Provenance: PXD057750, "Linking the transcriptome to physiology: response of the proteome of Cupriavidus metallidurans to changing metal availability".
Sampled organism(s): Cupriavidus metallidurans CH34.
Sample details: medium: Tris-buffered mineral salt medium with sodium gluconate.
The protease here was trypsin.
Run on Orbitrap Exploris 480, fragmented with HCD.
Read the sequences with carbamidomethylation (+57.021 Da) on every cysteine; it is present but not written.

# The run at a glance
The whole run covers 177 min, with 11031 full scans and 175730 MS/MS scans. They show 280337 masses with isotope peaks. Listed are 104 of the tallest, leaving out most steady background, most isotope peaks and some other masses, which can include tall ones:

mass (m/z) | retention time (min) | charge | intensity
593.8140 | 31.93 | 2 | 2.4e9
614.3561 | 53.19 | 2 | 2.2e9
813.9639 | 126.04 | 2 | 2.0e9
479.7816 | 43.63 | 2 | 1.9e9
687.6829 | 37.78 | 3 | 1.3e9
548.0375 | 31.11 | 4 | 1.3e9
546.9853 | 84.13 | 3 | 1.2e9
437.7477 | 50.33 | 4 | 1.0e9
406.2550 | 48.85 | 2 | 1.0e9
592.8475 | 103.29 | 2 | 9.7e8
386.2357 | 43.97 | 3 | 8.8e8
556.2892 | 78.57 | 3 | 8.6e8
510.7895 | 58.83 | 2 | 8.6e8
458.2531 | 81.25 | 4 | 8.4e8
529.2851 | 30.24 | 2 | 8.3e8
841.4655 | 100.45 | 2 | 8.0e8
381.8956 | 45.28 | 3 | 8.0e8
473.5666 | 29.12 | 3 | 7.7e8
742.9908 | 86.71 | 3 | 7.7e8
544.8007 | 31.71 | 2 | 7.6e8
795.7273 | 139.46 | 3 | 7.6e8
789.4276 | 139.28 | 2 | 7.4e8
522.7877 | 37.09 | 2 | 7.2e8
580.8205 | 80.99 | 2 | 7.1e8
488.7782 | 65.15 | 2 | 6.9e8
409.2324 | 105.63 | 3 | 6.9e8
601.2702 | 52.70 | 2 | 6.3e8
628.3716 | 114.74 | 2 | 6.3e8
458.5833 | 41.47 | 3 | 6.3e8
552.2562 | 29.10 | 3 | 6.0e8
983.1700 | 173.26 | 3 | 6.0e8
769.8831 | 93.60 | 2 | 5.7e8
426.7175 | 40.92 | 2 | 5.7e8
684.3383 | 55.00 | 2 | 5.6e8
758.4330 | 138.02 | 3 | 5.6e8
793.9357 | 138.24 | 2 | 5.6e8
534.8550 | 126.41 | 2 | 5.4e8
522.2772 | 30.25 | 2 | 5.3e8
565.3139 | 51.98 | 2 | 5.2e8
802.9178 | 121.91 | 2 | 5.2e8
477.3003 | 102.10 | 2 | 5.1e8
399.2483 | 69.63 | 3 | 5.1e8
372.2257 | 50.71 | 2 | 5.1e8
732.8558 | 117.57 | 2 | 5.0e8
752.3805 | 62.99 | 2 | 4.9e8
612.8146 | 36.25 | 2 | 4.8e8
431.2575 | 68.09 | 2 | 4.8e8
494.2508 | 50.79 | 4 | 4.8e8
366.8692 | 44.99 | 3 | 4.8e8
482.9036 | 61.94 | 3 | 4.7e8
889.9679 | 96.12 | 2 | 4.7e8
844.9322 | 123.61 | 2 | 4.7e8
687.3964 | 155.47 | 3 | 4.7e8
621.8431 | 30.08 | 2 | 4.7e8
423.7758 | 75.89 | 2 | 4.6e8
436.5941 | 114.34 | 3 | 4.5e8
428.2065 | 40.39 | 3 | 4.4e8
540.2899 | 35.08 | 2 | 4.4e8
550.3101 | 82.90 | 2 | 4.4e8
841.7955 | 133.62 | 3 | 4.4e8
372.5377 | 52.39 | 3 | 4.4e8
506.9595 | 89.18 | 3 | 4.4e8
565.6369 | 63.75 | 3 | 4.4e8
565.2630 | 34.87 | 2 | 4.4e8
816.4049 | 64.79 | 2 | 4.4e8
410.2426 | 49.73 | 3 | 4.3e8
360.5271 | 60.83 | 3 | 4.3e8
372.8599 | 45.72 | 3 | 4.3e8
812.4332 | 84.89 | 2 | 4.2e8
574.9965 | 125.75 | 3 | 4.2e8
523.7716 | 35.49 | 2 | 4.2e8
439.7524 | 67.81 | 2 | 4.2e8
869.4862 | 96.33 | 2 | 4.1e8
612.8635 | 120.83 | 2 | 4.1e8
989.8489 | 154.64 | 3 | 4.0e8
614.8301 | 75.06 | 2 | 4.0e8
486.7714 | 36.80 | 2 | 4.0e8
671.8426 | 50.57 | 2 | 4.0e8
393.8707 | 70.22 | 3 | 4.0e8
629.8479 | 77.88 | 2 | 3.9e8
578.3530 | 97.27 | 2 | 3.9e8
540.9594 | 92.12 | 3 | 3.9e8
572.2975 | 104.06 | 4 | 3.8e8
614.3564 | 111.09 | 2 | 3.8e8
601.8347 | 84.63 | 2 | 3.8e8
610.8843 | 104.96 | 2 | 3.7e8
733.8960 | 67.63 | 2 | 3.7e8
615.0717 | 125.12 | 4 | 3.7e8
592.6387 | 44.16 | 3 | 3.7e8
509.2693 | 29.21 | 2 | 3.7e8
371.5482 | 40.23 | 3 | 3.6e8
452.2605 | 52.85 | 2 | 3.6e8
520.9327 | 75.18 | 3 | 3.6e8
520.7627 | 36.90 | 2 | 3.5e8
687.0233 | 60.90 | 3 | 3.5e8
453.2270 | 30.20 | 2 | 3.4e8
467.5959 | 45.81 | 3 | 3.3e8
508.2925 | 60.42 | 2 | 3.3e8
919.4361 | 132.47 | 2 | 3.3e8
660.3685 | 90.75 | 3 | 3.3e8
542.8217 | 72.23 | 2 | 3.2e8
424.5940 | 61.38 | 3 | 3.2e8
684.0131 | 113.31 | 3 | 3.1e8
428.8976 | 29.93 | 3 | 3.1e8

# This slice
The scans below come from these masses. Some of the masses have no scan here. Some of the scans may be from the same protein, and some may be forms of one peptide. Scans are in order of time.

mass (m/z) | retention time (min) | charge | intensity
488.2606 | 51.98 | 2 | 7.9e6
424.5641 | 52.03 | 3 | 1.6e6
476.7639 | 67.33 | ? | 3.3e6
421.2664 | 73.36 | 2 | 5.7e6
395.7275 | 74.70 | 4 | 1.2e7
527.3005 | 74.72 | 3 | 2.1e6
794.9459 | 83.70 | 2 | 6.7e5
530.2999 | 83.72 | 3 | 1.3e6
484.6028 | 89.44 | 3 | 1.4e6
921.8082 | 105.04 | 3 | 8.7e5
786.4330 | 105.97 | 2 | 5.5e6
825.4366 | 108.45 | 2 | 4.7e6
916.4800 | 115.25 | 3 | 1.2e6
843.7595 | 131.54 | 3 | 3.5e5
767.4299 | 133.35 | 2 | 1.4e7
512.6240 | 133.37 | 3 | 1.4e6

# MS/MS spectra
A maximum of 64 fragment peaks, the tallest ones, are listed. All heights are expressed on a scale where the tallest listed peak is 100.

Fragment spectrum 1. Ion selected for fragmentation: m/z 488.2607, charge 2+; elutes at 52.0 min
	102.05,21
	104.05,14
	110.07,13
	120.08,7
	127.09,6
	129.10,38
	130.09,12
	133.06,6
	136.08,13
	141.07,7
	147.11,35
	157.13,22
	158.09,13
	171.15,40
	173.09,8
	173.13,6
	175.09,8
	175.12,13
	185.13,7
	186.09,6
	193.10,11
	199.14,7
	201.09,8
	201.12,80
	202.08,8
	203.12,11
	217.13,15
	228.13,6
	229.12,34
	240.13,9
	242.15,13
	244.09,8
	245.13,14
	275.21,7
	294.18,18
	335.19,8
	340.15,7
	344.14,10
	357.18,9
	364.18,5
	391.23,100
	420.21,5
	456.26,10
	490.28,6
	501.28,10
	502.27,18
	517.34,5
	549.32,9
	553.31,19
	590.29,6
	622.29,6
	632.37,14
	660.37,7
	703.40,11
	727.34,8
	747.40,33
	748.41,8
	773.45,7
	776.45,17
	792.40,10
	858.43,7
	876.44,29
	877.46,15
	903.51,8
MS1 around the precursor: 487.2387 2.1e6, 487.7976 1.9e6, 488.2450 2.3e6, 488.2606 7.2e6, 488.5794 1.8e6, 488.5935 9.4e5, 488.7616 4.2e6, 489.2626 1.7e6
Proposed peptide: VEDLQPFK
Confidence in the match: 0.99
Peak identities: 102.05 = Imm-E | 120.08 = Imm-F | 129.10 = y1-18 | 130.09 = y1-17 | 147.11 = y1 | 201.12 = a2 | 217.13 = internal PF-28 | 229.12 = b2 | 242.15 = internal LQ | 245.13 = internal PF | 294.18 = y2 | 344.14 = b3 | 357.18 = internal DLQ | 391.23 = y3 | 501.28 = y4-18 | 502.27 = y4-17 | 632.37 = y5 | 747.40 = y6 | 858.43 = y7-18 | 876.44 = y7

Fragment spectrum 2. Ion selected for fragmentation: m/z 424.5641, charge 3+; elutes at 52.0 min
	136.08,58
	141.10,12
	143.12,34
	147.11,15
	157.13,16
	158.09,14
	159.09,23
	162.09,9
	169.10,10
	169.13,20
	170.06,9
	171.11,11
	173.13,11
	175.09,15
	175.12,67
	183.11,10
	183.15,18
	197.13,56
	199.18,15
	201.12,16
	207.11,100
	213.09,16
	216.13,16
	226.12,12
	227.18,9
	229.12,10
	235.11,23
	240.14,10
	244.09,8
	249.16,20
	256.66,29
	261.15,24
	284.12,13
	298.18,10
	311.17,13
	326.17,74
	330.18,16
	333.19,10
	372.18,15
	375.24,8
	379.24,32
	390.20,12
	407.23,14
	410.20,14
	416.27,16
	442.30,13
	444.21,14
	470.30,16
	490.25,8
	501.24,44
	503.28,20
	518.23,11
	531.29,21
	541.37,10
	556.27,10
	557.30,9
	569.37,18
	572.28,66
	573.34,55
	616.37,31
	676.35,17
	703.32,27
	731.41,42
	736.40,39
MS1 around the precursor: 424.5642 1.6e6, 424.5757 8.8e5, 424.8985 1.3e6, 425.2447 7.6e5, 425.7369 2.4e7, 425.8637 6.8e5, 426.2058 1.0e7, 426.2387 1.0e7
Proposed peptide: KIDIVMADT[-18.0106]AGR
Confidence in the match: 0.25
Also possible: KIDIVMAD[-18.0106]TAGR (0.15); another sequence or form (0.60)
These differ only in where the modification sits.
Peak identities, assuming the first: 158.09 = y1-17 | 175.12 = y1 | 442.30 = a4 | 470.30 = b4 | 501.24 = y5 | 541.37 = a5 | 569.37 = b5 | 572.28 = y6 | 703.32 = y7

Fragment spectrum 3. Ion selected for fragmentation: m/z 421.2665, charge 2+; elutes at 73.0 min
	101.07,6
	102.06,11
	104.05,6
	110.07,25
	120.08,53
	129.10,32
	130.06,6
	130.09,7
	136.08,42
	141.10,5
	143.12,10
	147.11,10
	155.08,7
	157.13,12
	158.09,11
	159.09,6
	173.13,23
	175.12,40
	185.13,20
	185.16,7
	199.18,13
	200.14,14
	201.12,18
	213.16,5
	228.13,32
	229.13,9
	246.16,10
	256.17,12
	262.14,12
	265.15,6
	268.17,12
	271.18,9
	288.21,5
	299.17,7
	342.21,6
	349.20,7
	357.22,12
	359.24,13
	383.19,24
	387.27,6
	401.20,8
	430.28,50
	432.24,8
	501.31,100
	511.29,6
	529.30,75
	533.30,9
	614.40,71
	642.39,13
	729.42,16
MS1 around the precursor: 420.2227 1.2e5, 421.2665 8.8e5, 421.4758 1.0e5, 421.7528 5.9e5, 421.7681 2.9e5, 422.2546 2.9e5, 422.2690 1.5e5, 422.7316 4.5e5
Proposed peptide: GGILAAIAR
Confidence in the match: 0.99
Peak identities: 158.09 = y1-17 | 175.12 = y1 | 200.14 = a3 | 228.13 = b3 | 229.13 = y2-17 | 246.16 = y2 | 256.17 = internal LAA | 342.21 = y3-17 | 359.24 = y3 | 430.28 = y4 | 501.31 = y5 | 614.40 = y6

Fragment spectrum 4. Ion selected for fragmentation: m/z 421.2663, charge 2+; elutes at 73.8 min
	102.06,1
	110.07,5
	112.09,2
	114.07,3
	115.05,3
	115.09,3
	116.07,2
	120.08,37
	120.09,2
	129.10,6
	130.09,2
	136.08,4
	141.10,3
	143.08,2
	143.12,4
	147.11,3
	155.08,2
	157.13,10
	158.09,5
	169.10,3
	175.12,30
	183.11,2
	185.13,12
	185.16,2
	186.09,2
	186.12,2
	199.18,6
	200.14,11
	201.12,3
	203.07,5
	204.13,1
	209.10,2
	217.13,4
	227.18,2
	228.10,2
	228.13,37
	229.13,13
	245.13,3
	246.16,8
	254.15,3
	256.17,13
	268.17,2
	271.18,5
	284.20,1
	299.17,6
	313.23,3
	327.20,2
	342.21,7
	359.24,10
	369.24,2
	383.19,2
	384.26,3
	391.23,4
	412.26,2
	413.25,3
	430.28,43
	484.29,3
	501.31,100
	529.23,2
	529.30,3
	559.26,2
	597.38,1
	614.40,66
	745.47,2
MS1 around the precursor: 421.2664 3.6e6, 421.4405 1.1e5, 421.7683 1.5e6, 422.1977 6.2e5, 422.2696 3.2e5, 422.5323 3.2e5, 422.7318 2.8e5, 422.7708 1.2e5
The same precursor as scan 3. The peaks in common include that scan's b3, y1, y2, y3, y4, y5 and y6.
Proposed peptide: GGILAAIAR
Confidence in the match: 0.99
Peak identities: 112.09 = Imm-R-17 | 115.05 = b2 | 115.09 = internal AA-28 | 143.08 = internal AA | 157.13 = internal LA-28 | 158.09 = y1-17 | 175.12 = y1 | 185.13 = internal LA | 199.18 = internal IL-28 | 200.14 = a3 | 227.18 = internal IL | 228.13 = b3 | 229.13 = y2-17 | 246.16 = y2 | 256.17 = internal LAA | 284.20 = internal GIL | 327.20 = internal AAIA | 342.21 = y3-17 | 359.24 = y3 | 384.26 = a5 | 412.26 = b5 | 413.25 = y4-17 | 430.28 = y4 | 484.29 = y5-17 | 501.31 = y5 | 597.38 = y6-17 | 614.40 = y6

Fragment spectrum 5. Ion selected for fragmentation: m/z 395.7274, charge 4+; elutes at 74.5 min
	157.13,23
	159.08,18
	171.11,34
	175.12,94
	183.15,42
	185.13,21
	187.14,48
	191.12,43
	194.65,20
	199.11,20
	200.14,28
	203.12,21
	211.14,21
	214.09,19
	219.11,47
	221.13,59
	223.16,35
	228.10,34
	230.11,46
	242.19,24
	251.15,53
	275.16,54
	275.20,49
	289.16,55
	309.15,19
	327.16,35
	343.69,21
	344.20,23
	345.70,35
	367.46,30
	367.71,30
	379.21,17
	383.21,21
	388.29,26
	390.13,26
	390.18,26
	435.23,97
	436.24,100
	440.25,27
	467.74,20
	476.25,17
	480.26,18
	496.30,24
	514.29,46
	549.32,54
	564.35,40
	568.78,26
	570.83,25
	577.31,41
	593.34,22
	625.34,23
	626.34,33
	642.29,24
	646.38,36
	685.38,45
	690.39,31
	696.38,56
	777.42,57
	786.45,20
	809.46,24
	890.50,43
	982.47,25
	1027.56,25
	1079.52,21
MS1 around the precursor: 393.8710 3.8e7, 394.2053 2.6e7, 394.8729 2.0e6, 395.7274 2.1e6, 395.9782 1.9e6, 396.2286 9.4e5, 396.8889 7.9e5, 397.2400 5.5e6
Proposed peptide: LPTQLHLMEELKK
Confidence in the match: 0.99
Peak identities: 183.15 = a2 | 194.65 = y3^2+ | 211.14 = b2 | 275.20 = y2 | 309.15 = internal PTQ-18 | 327.16 = internal PTQ | 345.70 = b6^2+ | 367.46 = y12^4+ | 367.71 = y12^4+ iso1 | 379.21 = internal QLH | 388.29 = y3 | 390.13 = internal MEE | 440.25 = b4 | 480.26 = internal TQLH | 514.29 = y8^2+ | 570.83 = y9^2+ | 577.31 = internal PTQLH | 626.34 = y10-17^2+ | 646.38 = y5 | 685.38 = y11^2+ | 690.39 = b6 | 777.42 = y6 | 786.45 = b7-17 | 890.50 = y7 | 1027.56 = y8

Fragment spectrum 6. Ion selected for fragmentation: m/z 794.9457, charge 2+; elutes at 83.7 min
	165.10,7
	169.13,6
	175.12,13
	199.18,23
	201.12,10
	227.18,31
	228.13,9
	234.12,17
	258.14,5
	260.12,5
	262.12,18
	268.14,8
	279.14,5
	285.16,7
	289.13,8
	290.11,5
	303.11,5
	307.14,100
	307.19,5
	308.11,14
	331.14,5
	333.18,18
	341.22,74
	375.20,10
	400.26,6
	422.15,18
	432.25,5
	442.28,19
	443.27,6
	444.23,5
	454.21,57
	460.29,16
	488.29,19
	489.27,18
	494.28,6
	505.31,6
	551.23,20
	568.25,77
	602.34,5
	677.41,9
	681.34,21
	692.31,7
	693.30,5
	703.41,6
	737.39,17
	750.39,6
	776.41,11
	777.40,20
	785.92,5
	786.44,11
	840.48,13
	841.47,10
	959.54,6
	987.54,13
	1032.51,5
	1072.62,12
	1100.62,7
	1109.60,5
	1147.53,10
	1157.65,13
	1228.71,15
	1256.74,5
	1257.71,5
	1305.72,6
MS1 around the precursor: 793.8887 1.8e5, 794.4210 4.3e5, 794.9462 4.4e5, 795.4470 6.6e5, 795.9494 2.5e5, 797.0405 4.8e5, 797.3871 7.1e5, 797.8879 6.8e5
Proposed peptide: QRPVPVYFIGVGEK
Confidence in the match: 0.99
Peak identities: 258.14 = y2-18 | 268.14 = b2-17 | 285.16 = b2 | 333.18 = y3 | 432.25 = y4 | 489.27 = y5 | 494.28 = b8^2+ | 602.34 = y6 | 677.41 = b6 | 786.44 = precursor-17^2+ | 840.48 = b7 | 987.54 = b8 | 1100.62 = b9 | 1157.65 = b10 | 1256.74 = b11

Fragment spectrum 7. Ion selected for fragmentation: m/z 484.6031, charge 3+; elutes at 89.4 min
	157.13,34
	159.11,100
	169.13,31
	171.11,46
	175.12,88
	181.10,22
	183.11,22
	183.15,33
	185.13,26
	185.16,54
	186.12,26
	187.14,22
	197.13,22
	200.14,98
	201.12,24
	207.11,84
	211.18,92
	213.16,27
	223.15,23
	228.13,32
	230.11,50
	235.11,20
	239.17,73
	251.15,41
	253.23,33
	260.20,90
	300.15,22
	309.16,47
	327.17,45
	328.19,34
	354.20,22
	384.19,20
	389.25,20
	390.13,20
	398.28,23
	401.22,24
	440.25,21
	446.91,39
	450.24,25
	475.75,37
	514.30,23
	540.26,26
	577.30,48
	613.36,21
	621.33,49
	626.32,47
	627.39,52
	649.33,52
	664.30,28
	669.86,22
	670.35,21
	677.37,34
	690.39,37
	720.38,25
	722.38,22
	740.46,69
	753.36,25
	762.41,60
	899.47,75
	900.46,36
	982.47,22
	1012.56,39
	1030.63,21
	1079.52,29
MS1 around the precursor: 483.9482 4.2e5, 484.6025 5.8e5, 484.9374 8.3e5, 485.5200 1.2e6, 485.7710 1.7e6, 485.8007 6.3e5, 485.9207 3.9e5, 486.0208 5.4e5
Relative to scan 5, the neutral mass is about 128.09 Da lighter. The peaks in common include scan 5's b4 and b6. Shifted by that mass, divided by the ion's charge: that scan's y3 to 260.20 (y2 here), y6 to 649.33 (y5 here), y7 to 762.41 (y6 here), y8 to 899.47 (y7 here), y8^2+ to 450.24 (y7^2+ here).
Proposed peptide: LPTQLHLMEELK
Confidence in the match: 0.99
Peak identities: 183.15 = a2 | 260.20 = y2 | 309.16 = internal PTQ-18 | 327.17 = internal PTQ | 389.25 = y3 | 440.25 = b4 | 446.91 = y11^3+ | 450.24 = y7^2+ | 621.33 = y10^2+ | 649.33 = y5 | 669.86 = y11^2+ | 690.39 = b6 | 762.41 = y6 | 899.47 = y7 | 1012.56 = y8

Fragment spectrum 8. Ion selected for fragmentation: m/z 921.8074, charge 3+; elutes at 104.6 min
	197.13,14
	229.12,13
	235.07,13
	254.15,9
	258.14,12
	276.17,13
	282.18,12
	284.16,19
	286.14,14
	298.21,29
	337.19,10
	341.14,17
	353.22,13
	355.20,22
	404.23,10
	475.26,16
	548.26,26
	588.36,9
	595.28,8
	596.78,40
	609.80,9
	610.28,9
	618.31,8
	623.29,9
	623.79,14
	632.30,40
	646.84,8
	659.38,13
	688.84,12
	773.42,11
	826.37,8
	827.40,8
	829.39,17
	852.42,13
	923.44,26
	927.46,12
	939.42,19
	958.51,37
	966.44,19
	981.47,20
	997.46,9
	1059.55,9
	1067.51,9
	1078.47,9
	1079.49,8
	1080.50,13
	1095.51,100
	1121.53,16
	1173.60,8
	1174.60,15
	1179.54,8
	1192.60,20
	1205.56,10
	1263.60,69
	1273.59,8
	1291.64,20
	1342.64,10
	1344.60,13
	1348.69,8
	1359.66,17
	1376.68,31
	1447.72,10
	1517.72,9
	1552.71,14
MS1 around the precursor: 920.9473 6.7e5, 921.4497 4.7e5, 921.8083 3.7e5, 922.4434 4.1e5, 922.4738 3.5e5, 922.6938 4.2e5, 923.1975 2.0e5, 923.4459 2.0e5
Proposed peptide: SM[+15.9949]PTAPHEVLLVIDANTGQNALAQTR
Confidence in the match: 0.99
Peak identities: 235.07 = b2 | 276.17 = y2 | 404.23 = y3 | 475.26 = y4 | 588.36 = y5 | 659.38 = y6 | 773.42 = y7 | 923.44 = b18-17^2+ | 958.51 = y9 | 966.44 = b9 | 1059.55 = y10 | 1173.60 = y11 | 1174.60 = b11-18 | 1192.60 = b11 | 1342.64 = y13-17 | 1359.66 = y13

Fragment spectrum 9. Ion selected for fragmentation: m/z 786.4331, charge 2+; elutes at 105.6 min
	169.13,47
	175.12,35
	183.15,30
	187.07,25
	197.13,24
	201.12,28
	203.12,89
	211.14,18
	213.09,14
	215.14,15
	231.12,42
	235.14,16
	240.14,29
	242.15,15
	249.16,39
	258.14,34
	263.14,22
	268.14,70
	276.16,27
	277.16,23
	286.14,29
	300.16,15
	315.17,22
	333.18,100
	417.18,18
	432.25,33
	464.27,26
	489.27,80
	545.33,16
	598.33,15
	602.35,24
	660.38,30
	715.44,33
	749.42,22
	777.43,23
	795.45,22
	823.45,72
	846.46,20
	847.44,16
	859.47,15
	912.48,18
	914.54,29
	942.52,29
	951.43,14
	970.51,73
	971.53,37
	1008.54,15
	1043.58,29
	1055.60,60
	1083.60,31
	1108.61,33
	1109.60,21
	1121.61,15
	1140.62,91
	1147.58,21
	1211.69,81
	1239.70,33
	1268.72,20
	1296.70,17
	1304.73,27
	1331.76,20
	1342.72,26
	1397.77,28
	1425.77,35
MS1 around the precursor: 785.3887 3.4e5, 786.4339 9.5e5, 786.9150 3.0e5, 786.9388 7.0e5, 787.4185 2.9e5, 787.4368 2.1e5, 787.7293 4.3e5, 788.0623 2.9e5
Against scan 6, the neutral mass is about 17.03 Da lighter. The peaks in common include scan 6's y3, y4, y5 and y6. Shifted by that mass: scan 6's b2 to 268.14, b6 to 660.38, b7 to 823.45, b8 to 970.51, b9 to 1083.60.
Proposed peptide: [-17.0265]-QRPVPVYFIGVGEK
Confidence in the match: 0.99
Peak identities: 169.13 = internal PV-28 | 187.07 = internal GE | 197.13 = internal PV | 235.14 = internal VY-28 | 240.14 = a2 | 258.14 = y2-18 | 263.14 = internal VY | 268.14 = b2 | 276.16 = y2 | 286.14 = internal VGE | 315.17 = y3-18 | 333.18 = y3 | 432.25 = y4 | 464.27 = b4 | 489.27 = y5 | 602.35 = y6 | 660.38 = b6 | 749.42 = y7 | 777.43 = precursor-18^2+ | 795.45 = a7 | 823.45 = b7 | 912.48 = y8 | 942.52 = a8 | 970.51 = b8 | 1055.60 = a9 | 1083.60 = b9 | 1108.61 = y10 | 1140.62 = b10 | 1239.70 = b11 | 1268.72 = a12 | 1296.70 = b12 | 1304.73 = y12 | 1397.77 = a13 | 1425.77 = b13

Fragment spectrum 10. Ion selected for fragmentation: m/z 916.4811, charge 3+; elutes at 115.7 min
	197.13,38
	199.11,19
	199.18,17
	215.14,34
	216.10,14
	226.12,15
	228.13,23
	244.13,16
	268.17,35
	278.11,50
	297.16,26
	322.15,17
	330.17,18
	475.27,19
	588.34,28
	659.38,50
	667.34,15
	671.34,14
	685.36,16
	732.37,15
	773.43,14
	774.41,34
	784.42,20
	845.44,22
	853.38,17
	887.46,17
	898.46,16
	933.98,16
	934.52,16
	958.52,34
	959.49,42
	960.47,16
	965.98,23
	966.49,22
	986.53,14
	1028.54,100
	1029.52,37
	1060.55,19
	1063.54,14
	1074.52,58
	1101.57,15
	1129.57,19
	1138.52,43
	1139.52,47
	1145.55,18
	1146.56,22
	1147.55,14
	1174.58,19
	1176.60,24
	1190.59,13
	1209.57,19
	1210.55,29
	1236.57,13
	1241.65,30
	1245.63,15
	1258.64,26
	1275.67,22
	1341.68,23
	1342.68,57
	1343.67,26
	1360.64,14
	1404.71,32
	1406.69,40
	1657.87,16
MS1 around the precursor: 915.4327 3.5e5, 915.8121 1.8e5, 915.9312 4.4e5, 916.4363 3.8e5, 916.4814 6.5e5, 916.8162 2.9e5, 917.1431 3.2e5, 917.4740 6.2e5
Relative to scan 8, this peptide measures about 15.98 Da lighter. The peaks in common include that scan's y4, y5, y6, y7 and y9. Shifted by that mass: that scan's b11 to 1176.60.
Proposed peptide: SMPTAPHEVLLVIDANTGQNALAQTR
Confidence in the match: 0.90
Peak identities: 475.27 = y4 | 588.34 = y5 | 659.38 = y6 | 671.34 = y13-18^2+ | 773.43 = y7 | 958.52 = y9 | 1063.54 = b10 | 1176.60 = b11 | 1275.67 = b12

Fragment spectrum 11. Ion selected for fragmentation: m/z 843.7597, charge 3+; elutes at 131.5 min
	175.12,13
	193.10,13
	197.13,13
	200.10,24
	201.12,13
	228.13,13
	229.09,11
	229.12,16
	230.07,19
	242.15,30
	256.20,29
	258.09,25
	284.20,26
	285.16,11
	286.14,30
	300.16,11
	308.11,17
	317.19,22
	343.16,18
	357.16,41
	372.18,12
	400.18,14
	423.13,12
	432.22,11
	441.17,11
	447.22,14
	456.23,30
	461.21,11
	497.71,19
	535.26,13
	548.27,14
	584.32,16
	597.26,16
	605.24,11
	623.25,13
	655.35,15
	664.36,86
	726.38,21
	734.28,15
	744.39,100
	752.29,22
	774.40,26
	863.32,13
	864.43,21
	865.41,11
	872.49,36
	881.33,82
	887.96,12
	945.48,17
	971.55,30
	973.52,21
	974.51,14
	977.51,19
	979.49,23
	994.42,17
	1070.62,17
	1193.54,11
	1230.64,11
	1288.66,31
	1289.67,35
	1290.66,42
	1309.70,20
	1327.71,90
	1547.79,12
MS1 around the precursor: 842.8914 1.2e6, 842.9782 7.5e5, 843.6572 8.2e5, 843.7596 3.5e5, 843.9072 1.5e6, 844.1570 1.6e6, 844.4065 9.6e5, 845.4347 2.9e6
Proposed peptide: NNVTVVAQESGDPAAVIFDAVN[+0.9840]AAR
Confidence in the match: 0.30
Also possible: another sequence or form (0.70)
Peak identities: 175.12 = y1 | 229.09 = b2 | 317.19 = y3 | 432.22 = y4 | 744.39 = y15^2+ | 864.43 = y8 | 977.51 = y9

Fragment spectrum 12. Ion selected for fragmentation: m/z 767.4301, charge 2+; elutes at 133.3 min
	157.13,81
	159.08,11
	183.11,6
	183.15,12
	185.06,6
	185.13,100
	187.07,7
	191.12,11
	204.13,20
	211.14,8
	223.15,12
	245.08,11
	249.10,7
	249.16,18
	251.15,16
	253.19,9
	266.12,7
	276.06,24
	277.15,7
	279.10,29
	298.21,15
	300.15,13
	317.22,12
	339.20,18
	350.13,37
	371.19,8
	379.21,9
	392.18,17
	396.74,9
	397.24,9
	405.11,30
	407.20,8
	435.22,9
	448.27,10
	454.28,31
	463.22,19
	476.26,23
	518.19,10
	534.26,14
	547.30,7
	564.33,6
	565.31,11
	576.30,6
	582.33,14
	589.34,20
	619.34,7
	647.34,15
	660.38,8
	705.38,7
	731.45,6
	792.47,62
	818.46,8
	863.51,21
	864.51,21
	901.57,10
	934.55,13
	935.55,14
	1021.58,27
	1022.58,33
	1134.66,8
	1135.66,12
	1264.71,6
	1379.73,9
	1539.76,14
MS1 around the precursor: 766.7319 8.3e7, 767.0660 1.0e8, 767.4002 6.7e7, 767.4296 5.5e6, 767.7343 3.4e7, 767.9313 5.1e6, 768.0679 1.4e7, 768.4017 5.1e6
Proposed peptide: AFDDALGLTGLIVTK
Confidence in the match: 0.60
Also possible: another sequence or form (0.40)
Peak identities: 191.12 = a2 | 901.57 = y9

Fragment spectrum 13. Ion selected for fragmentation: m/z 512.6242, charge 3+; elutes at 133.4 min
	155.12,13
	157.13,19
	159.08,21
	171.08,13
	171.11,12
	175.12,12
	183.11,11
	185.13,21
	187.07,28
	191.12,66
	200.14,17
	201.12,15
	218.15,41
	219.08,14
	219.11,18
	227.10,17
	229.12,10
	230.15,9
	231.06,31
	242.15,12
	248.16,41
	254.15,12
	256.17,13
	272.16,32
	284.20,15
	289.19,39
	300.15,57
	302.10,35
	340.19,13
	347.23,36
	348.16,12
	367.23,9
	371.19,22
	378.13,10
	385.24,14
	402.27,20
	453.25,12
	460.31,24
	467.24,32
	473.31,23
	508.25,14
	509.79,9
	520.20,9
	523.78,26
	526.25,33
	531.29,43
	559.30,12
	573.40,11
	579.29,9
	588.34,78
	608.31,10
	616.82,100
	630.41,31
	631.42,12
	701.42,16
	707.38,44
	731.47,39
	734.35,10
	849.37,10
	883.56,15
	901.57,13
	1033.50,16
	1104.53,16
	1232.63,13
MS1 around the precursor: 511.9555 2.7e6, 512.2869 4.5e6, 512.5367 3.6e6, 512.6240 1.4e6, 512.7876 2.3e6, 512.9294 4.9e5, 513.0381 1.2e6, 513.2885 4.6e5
Proposed peptide: AFDDALGLTGLIVTK isolated at M+2
Confidence in the match: 0.99
Peak identities: 191.12 = a2 | 219.11 = b2 | 230.15 = y2-18 | 242.15 = internal ALG | 248.16 = y2 | 254.15 = internal GLT-18 | 272.16 = internal GLT | 284.20 = internal LGL | 300.15 = internal DAL | 302.10 = internal DDA | 347.23 = y3 | 378.13 = internal FDD | 385.24 = internal LGLT | 460.31 = y4 | 520.20 = b5 | 573.40 = y5 | 731.47 = y7 | 883.56 = y9-18 | 901.57 = y9

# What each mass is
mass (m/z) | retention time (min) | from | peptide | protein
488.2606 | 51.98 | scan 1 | VEDLQPFK | ftsY
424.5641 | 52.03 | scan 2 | KIDIVMADT[-18.0106]AGR (only a guess) | ftsY, if the peptide is right
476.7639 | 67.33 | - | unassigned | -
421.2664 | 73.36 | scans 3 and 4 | GGILAAIAR | ftsY
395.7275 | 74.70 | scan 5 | LPTQLHLMEELKK | ftsY
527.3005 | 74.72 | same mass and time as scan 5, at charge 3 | LPTQLHLMEELKK | ftsY
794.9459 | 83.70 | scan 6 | QRPVPVYFIGVGEK | ftsY
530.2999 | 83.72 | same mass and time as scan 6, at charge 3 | QRPVPVYFIGVGEK | ftsY
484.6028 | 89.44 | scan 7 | LPTQLHLMEELK | ftsY
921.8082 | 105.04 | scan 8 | SM[+15.9949]PTAPHEVLLVIDANTGQNALAQTR | ftsY
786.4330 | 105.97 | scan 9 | [-17.0265]-QRPVPVYFIGVGEK | ftsY
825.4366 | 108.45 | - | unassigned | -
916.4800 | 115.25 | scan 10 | SMPTAPHEVLLVIDANTGQNALAQTR | ftsY
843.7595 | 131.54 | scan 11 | NNVTVVAQESGDPAAVIFDAVN[+0.9840]AAR (only a guess) | ftsY, if the peptide is right
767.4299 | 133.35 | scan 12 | AFDDALGLTGLIVTK (uncertain) | ftsY, if the peptide is right
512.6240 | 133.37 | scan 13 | AFDDALGLTGLIVTK isolated at M+2 | ftsY

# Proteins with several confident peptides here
- Scans 1, 3, 4, 5, 6, 7, 8, 9, 10 and 13: 7 peptides of Signal recognition particle receptor FtsY (ftsY, Q1LRQ9). These scans cover residues 233-245, 253-293 and 300-330 of its 340 residues. Scans 2, 11 and 12 may belong here too.